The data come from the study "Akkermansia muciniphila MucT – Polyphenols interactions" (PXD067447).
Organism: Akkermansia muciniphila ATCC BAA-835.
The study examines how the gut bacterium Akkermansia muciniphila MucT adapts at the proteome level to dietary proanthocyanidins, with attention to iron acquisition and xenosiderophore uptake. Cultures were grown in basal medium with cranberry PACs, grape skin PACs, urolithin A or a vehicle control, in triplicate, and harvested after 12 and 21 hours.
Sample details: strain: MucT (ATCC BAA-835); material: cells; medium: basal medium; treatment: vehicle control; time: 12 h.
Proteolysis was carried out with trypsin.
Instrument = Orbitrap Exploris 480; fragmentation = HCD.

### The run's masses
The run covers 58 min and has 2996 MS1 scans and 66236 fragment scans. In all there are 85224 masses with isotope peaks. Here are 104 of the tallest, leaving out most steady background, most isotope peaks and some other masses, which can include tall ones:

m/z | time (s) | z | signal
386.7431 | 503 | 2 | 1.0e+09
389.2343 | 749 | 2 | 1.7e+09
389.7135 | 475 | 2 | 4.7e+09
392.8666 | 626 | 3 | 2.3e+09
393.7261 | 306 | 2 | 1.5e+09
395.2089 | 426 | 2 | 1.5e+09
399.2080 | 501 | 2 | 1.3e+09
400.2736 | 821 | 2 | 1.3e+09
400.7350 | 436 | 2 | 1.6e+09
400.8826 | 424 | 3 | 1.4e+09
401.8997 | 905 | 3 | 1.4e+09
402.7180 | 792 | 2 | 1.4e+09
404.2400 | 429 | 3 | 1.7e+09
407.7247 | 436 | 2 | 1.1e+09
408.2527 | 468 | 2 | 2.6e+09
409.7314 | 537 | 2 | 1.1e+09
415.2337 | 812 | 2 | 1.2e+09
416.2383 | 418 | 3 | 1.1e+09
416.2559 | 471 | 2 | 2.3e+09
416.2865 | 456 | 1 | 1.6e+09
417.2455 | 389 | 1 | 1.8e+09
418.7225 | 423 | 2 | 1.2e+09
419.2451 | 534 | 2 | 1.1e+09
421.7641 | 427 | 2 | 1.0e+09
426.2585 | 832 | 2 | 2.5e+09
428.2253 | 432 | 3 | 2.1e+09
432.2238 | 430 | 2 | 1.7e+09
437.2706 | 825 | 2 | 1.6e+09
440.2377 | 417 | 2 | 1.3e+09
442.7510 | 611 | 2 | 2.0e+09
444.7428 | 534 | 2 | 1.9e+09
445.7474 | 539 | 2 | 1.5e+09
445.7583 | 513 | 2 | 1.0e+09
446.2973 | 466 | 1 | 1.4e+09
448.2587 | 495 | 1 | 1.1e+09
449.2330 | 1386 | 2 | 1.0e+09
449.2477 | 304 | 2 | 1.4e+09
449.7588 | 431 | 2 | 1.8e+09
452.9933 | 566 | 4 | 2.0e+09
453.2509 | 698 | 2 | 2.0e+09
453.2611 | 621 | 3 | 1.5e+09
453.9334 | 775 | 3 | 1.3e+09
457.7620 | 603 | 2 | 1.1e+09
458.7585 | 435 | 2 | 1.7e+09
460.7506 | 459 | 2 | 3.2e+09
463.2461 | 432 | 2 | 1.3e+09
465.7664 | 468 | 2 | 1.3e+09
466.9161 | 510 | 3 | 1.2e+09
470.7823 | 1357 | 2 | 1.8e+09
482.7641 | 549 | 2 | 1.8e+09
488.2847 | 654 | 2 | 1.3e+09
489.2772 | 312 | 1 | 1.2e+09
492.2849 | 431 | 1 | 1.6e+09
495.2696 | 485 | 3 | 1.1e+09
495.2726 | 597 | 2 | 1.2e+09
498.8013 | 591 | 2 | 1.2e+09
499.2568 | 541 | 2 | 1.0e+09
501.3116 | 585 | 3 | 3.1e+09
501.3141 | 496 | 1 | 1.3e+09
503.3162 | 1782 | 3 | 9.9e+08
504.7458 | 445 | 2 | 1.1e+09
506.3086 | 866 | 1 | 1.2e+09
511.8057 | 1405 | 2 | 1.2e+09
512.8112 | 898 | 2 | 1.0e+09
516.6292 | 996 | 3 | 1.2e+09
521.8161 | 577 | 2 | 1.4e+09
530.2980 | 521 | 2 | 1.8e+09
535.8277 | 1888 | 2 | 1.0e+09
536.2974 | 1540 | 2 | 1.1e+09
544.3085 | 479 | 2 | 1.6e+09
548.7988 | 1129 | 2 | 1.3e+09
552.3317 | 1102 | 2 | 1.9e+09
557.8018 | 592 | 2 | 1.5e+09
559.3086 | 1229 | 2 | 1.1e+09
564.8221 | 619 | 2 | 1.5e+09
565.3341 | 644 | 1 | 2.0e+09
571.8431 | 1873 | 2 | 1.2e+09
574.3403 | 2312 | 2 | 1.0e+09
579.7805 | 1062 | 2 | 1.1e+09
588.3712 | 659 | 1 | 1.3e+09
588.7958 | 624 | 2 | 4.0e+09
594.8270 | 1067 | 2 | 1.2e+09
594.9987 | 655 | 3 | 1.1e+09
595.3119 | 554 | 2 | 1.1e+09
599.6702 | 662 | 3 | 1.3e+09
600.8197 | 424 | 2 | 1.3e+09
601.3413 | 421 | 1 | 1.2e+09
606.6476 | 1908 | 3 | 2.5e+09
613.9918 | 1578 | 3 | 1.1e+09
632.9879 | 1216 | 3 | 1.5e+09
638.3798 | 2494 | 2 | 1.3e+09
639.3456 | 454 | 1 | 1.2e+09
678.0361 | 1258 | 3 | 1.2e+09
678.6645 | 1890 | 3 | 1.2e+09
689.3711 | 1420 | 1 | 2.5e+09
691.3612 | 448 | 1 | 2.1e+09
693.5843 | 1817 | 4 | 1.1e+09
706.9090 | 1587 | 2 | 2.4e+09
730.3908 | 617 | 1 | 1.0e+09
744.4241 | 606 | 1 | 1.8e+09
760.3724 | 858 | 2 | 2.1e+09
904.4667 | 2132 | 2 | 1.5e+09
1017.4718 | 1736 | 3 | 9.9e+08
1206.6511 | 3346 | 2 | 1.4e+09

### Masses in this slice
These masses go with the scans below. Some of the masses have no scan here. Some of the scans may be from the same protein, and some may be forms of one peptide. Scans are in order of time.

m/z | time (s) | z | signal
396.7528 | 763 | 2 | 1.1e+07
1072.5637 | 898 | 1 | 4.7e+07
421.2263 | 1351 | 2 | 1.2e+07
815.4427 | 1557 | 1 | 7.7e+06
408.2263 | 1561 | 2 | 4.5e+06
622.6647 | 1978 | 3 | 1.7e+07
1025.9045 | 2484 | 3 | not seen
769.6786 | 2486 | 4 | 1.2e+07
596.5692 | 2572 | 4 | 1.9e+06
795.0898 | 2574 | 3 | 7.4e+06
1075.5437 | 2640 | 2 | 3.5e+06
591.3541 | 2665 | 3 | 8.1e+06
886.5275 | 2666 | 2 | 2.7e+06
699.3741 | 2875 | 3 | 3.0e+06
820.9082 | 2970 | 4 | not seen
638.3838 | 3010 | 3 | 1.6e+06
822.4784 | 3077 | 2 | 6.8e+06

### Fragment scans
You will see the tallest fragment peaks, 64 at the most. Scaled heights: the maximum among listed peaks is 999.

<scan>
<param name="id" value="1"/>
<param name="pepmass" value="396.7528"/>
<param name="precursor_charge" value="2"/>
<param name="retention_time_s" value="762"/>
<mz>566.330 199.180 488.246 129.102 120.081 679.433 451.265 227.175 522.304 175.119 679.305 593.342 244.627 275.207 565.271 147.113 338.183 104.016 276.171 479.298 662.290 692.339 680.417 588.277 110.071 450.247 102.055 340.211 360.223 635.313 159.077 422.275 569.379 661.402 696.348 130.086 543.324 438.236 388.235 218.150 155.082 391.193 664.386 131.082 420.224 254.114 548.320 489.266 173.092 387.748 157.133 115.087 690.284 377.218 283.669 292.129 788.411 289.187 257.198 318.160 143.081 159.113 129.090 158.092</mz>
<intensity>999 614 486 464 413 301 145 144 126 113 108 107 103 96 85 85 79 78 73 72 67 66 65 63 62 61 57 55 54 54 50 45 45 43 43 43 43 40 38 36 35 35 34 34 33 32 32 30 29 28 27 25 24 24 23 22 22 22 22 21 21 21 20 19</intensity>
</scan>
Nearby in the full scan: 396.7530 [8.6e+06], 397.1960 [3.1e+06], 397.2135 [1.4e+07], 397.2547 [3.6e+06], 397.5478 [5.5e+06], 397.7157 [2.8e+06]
First choice: LLSGFKK (near certain, 99%)
Protein: LicD family protein (Amuc_1746, B2UMK8)
Matched peaks:
147.113 → y_1
275.207 → y_2
422.275 → y_3
479.298 → y_4
566.330 → y_5
283.669 → y_5++
340.211 → y_6++
227.175 → b_2
129.102 → y_1-H2O
130.086 → y_1-NH3
257.198 → y_2-H2O
548.320 → y_5-H2O
661.402 → y_6-H2O
199.180 → a_2
387.748 → p-H2O++
388.235 → p-NH3++
276.171 → int FK
292.129 → int SGF
420.224 → int SGFK
120.081 → imm(F)
Likely interfering peptide: TGFPTDR (2+, m/z 397.20): b_2 159.077, y_1 175.119, y_3 391.193, y_4 488.246, y_5 635.313, y_6 692.339

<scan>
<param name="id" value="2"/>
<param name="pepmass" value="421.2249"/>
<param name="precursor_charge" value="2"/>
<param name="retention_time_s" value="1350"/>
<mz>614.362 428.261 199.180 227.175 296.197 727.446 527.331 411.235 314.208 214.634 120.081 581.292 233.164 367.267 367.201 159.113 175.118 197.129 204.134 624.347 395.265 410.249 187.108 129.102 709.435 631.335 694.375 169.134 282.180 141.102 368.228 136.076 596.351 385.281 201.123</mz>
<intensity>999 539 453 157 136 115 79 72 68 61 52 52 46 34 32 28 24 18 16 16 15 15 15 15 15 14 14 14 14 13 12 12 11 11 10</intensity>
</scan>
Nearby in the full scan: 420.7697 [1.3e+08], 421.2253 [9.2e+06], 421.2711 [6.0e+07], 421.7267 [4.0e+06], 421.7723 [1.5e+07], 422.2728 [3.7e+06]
First choice: FIDVYGK (very likely, 90%)
Protein: LicD family protein (Amuc_1746, B2UMK8)
Matched peaks:
204.134 → y_2
367.201 → y_3
581.292 → y_5
694.375 → y_6
129.102 → y_1-H2O
187.108 → y_2-NH3
233.164 → a_2
120.081 → imm(F)
136.076 → imm(Y)
Likely interfering peptide: LLSVPVGR (2+, m/z 420.77): y_1 175.118, b_2 227.175, b_3 314.208, y_4 428.261, y_5 527.331, y_6 614.362, y_7 727.446

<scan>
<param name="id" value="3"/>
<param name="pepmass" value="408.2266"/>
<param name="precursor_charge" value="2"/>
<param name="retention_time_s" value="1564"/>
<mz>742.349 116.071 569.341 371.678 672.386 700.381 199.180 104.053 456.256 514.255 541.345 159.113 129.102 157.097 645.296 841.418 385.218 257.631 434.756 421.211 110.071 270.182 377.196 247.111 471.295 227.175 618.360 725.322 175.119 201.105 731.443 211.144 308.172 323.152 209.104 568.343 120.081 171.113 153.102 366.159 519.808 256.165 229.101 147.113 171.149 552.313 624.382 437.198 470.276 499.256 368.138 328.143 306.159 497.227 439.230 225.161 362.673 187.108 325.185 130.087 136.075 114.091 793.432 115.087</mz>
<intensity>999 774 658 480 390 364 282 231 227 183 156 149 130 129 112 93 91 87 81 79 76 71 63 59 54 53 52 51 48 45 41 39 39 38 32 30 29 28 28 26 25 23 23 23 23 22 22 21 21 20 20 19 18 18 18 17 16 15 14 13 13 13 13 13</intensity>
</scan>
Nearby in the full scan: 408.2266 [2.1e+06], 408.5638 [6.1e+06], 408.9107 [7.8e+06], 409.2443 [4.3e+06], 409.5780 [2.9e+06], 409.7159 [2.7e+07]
First choice: RIDALMP (very likely, 95%)
Protein: LicD family protein (Amuc_1746, B2UMK8)
Matched peaks:
116.071 → y_1
247.111 → y_2
385.218 → b_3
456.256 → b_4
569.341 → b_5
700.381 → b_6
229.101 → y_2-H2O
439.230 → b_4-NH3
552.313 → b_5-NH3
541.345 → a_5
672.386 → a_6
104.053 → imm(M)

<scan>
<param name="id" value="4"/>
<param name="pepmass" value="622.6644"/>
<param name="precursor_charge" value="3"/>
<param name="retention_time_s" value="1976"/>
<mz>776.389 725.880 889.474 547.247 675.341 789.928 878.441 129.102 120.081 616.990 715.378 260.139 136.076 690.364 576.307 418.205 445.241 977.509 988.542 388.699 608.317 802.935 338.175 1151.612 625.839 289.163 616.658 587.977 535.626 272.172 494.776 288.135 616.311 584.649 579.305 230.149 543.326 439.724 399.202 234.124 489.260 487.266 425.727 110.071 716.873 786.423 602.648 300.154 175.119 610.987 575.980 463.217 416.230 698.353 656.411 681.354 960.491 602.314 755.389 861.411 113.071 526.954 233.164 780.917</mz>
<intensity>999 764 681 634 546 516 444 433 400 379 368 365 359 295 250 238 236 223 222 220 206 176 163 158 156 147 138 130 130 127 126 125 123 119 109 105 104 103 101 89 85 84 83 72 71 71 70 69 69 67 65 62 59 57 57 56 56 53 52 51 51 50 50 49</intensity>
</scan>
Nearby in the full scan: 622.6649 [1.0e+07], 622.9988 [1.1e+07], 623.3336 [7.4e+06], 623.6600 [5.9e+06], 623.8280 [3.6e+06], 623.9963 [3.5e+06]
First choice: ISHIKYM(ox)VLCNLPYR (toss-up, 60%); or anything else (toss-up, 40%)
Protein: LicD family protein (Amuc_1746, B2UMK8), if the peptide is right
Matched peaks:
175.119 → y_1
878.441 → y_7
439.724 → y_7++
977.509 → y_8
489.260 → y_8++
889.474 → b_7
445.241 → b_7++
988.542 → b_8
494.776 → b_8++
418.205 → y_3-NH3
960.491 → y_8-NH3
616.658 → p-H2O+++
616.990 → p-NH3+++
110.071 → imm(H)
136.076 → imm(Y)

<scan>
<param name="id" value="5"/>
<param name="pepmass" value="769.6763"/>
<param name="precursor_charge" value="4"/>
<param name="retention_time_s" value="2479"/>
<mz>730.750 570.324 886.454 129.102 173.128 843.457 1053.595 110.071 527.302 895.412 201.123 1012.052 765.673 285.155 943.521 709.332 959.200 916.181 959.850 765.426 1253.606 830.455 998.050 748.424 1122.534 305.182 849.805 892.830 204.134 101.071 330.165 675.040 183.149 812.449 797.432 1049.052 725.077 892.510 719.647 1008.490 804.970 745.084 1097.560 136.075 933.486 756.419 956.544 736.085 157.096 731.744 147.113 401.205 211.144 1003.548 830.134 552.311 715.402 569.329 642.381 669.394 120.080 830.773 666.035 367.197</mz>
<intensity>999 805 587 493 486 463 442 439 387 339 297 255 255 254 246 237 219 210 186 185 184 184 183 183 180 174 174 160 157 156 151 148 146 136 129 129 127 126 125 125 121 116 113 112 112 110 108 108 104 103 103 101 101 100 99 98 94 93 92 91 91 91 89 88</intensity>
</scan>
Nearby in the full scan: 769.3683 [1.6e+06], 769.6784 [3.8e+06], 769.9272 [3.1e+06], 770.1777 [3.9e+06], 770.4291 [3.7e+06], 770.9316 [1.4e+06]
First choice: SLEAKLEDIRNLLIYNHPISSVPPATGK (near certain, 99%)
Protein: LicD family protein (Amuc_1746, B2UMK8)
Matched peaks:
147.113 → y_1
204.134 → y_2
305.182 → y_3
570.324 → y_6
669.394 → y_7
756.419 → y_8
843.457 → y_9
956.544 → y_10
1053.595 → y_11
527.302 → y_11++
730.750 → y_20+++
849.805 → y_23+++
892.510 → y_24+++
916.181 → y_25+++
959.200 → y_26+++
719.647 → y_26++++
201.123 → b_2
330.165 → b_3
401.205 → b_4
642.381 → b_6
886.454 → b_8
748.424 → b_13++
804.970 → b_14++
943.521 → b_16++
1012.052 → b_17++
675.040 → b_17+++
745.084 → b_19+++
129.102 → y_1-H2O
552.311 → y_6-H2O
1003.548 → b_17-NH3++
173.128 → a_2
765.426 → p-NH3++++
183.149 → int PI-CO
211.144 → int PI
367.197 → int PPAT
110.071 → imm(H)
136.075 → imm(Y)
765.673 → p-NH3++++ iso1
Likely interfering peptide: GVQMNLWSTGWMK (2+, m/z 769.37): b_2 157.096, b_3 285.155, y_6 709.332, y_7 895.412, y_9 1122.534

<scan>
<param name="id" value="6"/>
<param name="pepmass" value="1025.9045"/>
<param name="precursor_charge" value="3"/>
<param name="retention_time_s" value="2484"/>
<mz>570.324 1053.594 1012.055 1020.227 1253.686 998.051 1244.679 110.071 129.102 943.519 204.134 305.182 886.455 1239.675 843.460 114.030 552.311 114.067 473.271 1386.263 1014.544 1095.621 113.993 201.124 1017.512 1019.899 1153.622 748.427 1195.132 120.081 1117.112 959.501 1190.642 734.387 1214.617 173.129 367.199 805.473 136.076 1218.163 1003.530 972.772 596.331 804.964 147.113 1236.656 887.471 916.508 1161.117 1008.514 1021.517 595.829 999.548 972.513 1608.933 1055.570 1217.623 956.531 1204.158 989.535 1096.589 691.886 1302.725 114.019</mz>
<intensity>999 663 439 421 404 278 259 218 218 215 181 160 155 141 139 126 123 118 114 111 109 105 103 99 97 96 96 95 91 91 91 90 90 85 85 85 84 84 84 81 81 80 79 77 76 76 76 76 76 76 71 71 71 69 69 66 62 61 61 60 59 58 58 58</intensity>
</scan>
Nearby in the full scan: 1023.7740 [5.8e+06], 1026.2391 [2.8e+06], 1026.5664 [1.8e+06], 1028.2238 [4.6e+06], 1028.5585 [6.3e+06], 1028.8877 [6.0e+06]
The same neutral mass as scan 5, in a different charge state and at about the same time. Recurring here: that scan's b_17++, y_1, y_2, y_3, y_6, y_9, y_10 and y_11.
First choice: SLEAKLEDIRNLLIYNHPISSVPPATGK (near certain, 99%)
Protein: LicD family protein (Amuc_1746, B2UMK8)
Matched peaks:
147.113 → y_1
204.134 → y_2
305.182 → y_3
473.271 → y_5
570.324 → y_6
843.460 → y_9
956.531 → y_10
1053.594 → y_11
1190.642 → y_12
595.829 → y_12++
734.387 → y_14++
1095.621 → y_20++
201.124 → b_2
886.455 → b_8
999.548 → b_9
691.886 → b_12++
748.427 → b_13++
1608.933 → b_14
804.964 → b_14++
943.519 → b_16++
1012.055 → b_17++
1117.112 → b_19++
1204.158 → b_21++
1253.686 → b_22++
1386.263 → b_25++
129.102 → y_1-H2O
552.311 → y_6-H2O
1003.530 → b_17-NH3++
1195.132 → b_21-H2O++
1244.679 → b_22-H2O++
173.129 → a_2
1019.899 → p-H2O+++
1020.227 → p-NH3+++
367.199 → int PPAT
110.071 → imm(H)
136.076 → imm(Y)
596.331 → y_12++ iso1
805.473 → b_14++ iso1

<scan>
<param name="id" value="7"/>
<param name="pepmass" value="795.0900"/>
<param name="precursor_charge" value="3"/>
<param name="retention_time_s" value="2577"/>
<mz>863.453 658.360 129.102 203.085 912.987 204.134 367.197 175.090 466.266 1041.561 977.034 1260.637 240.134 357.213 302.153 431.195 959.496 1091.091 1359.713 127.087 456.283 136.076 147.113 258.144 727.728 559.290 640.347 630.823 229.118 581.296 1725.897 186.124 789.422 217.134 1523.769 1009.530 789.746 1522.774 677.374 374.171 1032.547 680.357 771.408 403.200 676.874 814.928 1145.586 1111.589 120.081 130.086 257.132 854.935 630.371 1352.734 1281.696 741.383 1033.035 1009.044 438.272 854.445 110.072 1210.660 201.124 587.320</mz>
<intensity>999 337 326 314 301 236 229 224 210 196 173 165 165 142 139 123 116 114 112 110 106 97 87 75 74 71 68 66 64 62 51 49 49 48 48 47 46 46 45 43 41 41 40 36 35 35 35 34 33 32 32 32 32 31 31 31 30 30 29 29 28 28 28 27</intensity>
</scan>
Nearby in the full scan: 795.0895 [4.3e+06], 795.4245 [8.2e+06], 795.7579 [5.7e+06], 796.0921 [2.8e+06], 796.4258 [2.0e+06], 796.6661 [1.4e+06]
Compared with scan 2, the neutral mass is about 1541.81 Da heavier. The peaks in common include that scan's y_2, y_3 and y_5.
First choice: AMVEKVPFEAAVNRFIDVYGK (near certain, 99%)
Protein: LicD family protein (Amuc_1746, B2UMK8)
Matched peaks:
147.113 → y_1
204.134 → y_2
367.197 → y_3
466.266 → y_4
581.296 → y_5
1111.589 → y_9
1210.660 → y_10
1281.696 → y_11
1352.734 → y_12
676.874 → y_12++
814.928 → y_14++
1725.897 → y_15
863.453 → y_15++
912.987 → y_16++
977.034 → y_17++
1041.561 → y_18++
1091.091 → y_19++
727.728 → y_19+++
771.408 → y_20+++
203.085 → b_2
302.153 → b_3
431.195 → b_4
559.290 → b_5
658.360 → b_6
959.496 → b_17++
129.102 → y_1-H2O
130.086 → y_1-NH3
186.124 → y_2-H2O
854.445 → y_15-H2O++
854.935 → y_15-NH3++
1032.547 → y_18-H2O++
1033.035 → y_18-NH3++
640.347 → b_6-H2O
175.090 → a_2
403.200 → a_4
201.124 → int VE-CO
229.118 → int VE
240.134 → int EK-H2O
258.144 → int EK
357.213 → int VEK
374.171 → int PFE
456.283 → int VEKV
120.081 → imm(F)
136.076 → imm(Y)
677.374 → y_12++ iso1

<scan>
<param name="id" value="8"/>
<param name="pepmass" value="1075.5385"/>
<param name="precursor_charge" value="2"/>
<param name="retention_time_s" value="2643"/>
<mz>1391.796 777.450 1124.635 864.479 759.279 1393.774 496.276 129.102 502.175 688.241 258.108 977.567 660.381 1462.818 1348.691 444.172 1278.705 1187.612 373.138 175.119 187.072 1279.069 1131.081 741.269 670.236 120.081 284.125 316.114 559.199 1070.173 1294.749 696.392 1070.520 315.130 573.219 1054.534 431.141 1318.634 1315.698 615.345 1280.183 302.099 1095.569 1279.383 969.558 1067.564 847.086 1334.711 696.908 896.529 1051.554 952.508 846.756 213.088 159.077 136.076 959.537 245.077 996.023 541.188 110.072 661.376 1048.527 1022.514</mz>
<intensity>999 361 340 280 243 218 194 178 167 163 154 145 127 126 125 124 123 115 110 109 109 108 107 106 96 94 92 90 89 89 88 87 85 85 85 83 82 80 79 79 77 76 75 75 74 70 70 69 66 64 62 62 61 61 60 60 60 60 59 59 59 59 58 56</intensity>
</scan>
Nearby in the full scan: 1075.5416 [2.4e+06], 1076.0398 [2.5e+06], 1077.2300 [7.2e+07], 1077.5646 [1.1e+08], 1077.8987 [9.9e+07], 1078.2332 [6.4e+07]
First choice: DAAGEDEAPGIFLSPAITFTK (near certain, 99%)
Protein: LicD family protein (Amuc_1746, B2UMK8)
Matched peaks:
496.276 → y_4
777.450 → y_7
864.479 → y_8
977.567 → y_9
1124.635 → y_10
1294.749 → y_12
1391.796 → y_13
1462.818 → y_14
187.072 → b_2
258.108 → b_3
315.130 → b_4
444.172 → b_5
559.199 → b_6
688.241 → b_7
759.279 → b_8
129.102 → y_1-H2O
541.188 → b_6-H2O
670.236 → b_7-H2O
741.269 → b_8-H2O
159.077 → a_2
245.077 → int ED
302.099 → int GED
316.114 → int DEA
373.138 → int AGED
431.141 → int GEDE
615.345 → int PGIFLS
120.081 → imm(F)

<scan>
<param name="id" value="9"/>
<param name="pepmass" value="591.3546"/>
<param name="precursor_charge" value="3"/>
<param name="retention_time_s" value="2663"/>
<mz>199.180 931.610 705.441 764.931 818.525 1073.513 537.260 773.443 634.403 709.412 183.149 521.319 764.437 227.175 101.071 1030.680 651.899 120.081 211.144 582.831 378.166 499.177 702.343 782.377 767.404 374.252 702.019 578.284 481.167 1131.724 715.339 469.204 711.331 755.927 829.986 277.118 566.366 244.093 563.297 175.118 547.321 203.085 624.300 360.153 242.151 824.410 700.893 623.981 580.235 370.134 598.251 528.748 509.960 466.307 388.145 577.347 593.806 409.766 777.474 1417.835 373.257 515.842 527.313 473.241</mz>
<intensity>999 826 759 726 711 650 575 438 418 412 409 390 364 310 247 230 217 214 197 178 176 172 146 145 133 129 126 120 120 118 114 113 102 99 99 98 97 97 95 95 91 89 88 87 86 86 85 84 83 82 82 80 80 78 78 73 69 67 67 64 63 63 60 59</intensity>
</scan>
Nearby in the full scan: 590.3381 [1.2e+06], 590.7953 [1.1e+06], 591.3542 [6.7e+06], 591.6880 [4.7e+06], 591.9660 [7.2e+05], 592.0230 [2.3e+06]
First choice: LLQDGNTVLLALFARK (near certain, 99%)
Protein: LicD family protein (Amuc_1746, B2UMK8)
Matched peaks:
374.252 → y_3
521.319 → y_4
634.403 → y_5
705.441 → y_6
818.525 → y_7
409.766 → y_7++
931.610 → y_8
466.307 → y_8++
1030.680 → y_9
515.842 → y_9++
1131.724 → y_10
566.366 → y_10++
651.899 → y_12++
709.412 → y_13++
773.443 → y_14++
829.986 → y_15++
227.175 → b_2
700.893 → y_13-NH3++
764.437 → y_14-H2O++
764.931 → y_14-NH3++
624.300 → b_6-NH3
824.410 → b_8-NH3
199.180 → a_2
242.151 → int LQ
244.093 → int QD
388.145 → int DGNT
101.071 → imm(Q)
120.081 → imm(F)

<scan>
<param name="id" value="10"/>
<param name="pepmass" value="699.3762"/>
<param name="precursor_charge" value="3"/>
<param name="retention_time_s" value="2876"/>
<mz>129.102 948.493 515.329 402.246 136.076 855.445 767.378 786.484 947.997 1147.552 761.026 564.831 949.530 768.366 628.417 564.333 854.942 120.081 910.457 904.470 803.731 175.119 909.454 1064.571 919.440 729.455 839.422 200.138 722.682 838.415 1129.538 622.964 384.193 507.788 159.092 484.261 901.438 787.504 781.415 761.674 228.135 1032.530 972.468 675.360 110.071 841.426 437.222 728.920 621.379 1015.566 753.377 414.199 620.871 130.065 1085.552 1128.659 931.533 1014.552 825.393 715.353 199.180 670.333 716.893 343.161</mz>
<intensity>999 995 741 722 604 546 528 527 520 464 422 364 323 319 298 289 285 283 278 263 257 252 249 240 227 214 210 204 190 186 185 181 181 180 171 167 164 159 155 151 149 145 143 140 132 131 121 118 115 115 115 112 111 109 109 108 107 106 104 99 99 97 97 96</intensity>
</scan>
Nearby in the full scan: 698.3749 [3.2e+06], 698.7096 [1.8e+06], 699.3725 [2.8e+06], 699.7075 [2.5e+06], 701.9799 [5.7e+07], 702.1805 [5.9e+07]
First choice: ENGLRYWLDYGTLLGAVR (very likely, 90%)
Protein: LicD family protein (Amuc_1746, B2UMK8)
Matched peaks:
175.119 → y_1
402.246 → y_4
515.329 → y_5
628.417 → y_6
729.455 → y_7
786.484 → y_8
1064.571 → y_10
414.199 → b_4
919.440 → b_7
1032.530 → b_8
1147.552 → b_9
931.533 → y_9-H2O
715.353 → b_6-H2O
901.438 → b_7-H2O
1129.538 → b_9-H2O
839.422 → b_14-NH3++
228.135 → int GAV
136.076 → imm(Y)
159.092 → imm(W)

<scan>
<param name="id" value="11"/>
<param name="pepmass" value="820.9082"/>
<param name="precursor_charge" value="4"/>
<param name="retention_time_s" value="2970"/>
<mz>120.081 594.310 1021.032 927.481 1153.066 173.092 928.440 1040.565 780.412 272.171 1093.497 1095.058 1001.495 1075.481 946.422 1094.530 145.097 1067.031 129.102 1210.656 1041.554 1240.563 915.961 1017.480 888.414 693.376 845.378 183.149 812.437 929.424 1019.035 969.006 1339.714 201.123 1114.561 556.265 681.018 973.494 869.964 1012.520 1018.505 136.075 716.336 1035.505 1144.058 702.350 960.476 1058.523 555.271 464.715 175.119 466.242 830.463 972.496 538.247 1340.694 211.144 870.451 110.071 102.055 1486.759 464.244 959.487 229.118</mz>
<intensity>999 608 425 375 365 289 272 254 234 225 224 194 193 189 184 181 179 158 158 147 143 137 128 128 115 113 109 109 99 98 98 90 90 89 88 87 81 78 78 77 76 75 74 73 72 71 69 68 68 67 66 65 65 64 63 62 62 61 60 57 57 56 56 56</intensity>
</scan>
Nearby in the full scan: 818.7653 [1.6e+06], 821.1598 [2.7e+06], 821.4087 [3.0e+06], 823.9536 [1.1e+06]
First choice: NTHLSYETFFPLGSAEFEGIIFSVPNHAR (near certain, 99%)
Protein: LicD family protein (Amuc_1746, B2UMK8)
Matched peaks:
175.119 → y_1
594.310 → y_5
693.376 → y_6
780.412 → y_7
927.481 → y_8
464.244 → y_8++
1040.565 → y_9
1210.656 → y_11
1339.714 → y_12
915.961 → y_17++
972.496 → y_18++
1021.032 → y_19++
681.018 → y_19+++
466.242 → b_4
716.336 → b_6
845.378 → b_7
946.422 → b_8
1093.497 → b_9
1240.563 → b_10
1012.520 → y_19-NH3++
464.715 → b_8-H2O++
1075.481 → b_9-H2O
538.247 → b_9-H2O++
183.149 → int PL-CO
201.123 → int LS
211.144 → int PL
102.055 → imm(E)
110.071 → imm(H)
120.081 → imm(F)
136.075 → imm(Y)

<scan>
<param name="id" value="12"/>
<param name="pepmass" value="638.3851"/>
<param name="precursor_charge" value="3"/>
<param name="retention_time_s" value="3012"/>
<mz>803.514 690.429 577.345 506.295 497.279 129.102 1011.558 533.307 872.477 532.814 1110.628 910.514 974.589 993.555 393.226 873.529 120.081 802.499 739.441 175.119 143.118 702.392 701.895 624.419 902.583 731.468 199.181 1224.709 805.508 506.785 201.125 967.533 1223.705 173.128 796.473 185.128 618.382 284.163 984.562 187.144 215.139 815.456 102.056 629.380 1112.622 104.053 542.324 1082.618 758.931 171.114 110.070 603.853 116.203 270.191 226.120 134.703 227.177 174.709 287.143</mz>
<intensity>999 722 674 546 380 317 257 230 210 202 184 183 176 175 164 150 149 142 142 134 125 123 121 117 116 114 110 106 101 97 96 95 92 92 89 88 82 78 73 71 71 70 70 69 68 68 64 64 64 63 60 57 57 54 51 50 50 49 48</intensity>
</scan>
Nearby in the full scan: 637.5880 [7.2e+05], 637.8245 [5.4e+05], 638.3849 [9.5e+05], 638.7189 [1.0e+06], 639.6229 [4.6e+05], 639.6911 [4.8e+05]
First choice: LRLLQDGNTVLLALFAR (near certain, 99%)
Protein: LicD family protein (Amuc_1746, B2UMK8)
Matched peaks:
175.119 → y_1
393.226 → y_3
577.345 → y_5
690.429 → y_6
803.514 → y_7
902.583 → y_8
270.191 → b_2
624.419 → b_5
739.441 → b_6
796.473 → b_7
910.514 → b_8
1011.558 → b_9
1110.628 → b_10
1223.705 → b_11
993.555 → b_9-H2O
497.279 → b_9-H2O++
603.853 → b_11-NH3++
173.128 → int TV-CO
185.128 → int LA
199.181 → int LL-CO
201.125 → int TV
227.177 → int LL
120.081 → imm(F)
1224.709 → b_11 iso1

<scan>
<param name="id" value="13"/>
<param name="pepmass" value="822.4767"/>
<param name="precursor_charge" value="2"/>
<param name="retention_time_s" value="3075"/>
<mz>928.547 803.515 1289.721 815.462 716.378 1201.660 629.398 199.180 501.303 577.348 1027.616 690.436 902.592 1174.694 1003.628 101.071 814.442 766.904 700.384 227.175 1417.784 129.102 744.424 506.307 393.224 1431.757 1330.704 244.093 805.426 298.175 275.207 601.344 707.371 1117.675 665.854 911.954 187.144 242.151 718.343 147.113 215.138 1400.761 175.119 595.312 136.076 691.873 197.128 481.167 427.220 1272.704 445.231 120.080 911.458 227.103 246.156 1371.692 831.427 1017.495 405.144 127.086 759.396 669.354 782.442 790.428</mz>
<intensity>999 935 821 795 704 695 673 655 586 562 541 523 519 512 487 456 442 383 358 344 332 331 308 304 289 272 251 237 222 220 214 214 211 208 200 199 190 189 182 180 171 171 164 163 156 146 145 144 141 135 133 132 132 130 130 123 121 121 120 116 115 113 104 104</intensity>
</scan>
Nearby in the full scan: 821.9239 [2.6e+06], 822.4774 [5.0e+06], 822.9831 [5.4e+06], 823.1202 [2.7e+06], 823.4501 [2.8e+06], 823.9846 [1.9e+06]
Against scan 9, the neutral mass is about 128.10 Da lighter. Recurring here: scan 9's b_2. Shifted by that mass: scan 9's y_3 to 246.156 (y_2 here), y_4 to 393.224 (y_3 here), y_5 to 506.307 (y_4 here), y_6 to 577.348 (y_5 here), y_7 to 690.436 (y_6 here).
First choice: LLQDGNTVLLALFAR (near certain, 99%)
Protein: LicD family protein (Amuc_1746, B2UMK8)
Matched peaks:
175.119 → y_1
246.156 → y_2
393.224 → y_3
506.307 → y_4
577.348 → y_5
690.436 → y_6
803.515 → y_7
902.592 → y_8
1003.628 → y_9
1117.675 → y_10
1174.694 → y_11
1289.721 → y_12
1417.784 → y_13
227.175 → b_2
1272.704 → y_12-NH3
1400.761 → y_13-NH3
700.384 → y_13-H2O++
199.180 → a_2
101.071 → imm(Q)
120.080 → imm(F)

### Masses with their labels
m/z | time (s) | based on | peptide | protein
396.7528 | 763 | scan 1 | LLSGFKK | LicD family protein (B2UMK8)
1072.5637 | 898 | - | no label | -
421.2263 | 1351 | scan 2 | FIDVYGK | LicD family protein (B2UMK8)
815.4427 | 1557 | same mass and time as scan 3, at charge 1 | RIDALMP | LicD family protein (B2UMK8)
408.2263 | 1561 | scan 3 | RIDALMP | LicD family protein (B2UMK8)
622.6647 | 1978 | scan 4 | ISHIKYM(ox)VLCNLPYR (uncertain) | LicD family protein (B2UMK8), if the peptide is right
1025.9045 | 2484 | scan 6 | SLEAKLEDIRNLLIYNHPISSVPPATGK | LicD family protein (B2UMK8)
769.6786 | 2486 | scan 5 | SLEAKLEDIRNLLIYNHPISSVPPATGK | LicD family protein (B2UMK8)
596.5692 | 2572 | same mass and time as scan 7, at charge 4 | AMVEKVPFEAAVNRFIDVYGK | LicD family protein (B2UMK8)
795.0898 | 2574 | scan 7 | AMVEKVPFEAAVNRFIDVYGK | LicD family protein (B2UMK8)
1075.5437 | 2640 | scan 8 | DAAGEDEAPGIFLSPAITFTK | LicD family protein (B2UMK8)
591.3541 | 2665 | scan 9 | LLQDGNTVLLALFARK | LicD family protein (B2UMK8)
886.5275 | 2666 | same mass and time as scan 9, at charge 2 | LLQDGNTVLLALFARK | LicD family protein (B2UMK8)
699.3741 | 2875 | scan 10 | ENGLRYWLDYGTLLGAVR | LicD family protein (B2UMK8)
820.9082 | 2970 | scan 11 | NTHLSYETFFPLGSAEFEGIIFSVPNHAR | LicD family protein (B2UMK8)
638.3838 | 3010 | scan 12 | LRLLQDGNTVLLALFAR | LicD family protein (B2UMK8)
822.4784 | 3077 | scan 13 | LLQDGNTVLLALFAR | LicD family protein (B2UMK8)

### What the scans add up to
- Scans 1, 2, 3, 5, 6, 7, 8, 9, 10, 11, 12 and 13: 11 peptides of LicD family protein (Amuc_1746, B2UMK8). These scans cover residues 37-82, 85-102, 182-188, 217-266 and 292-319 of its 319 residues. Scan 4 may belong here too.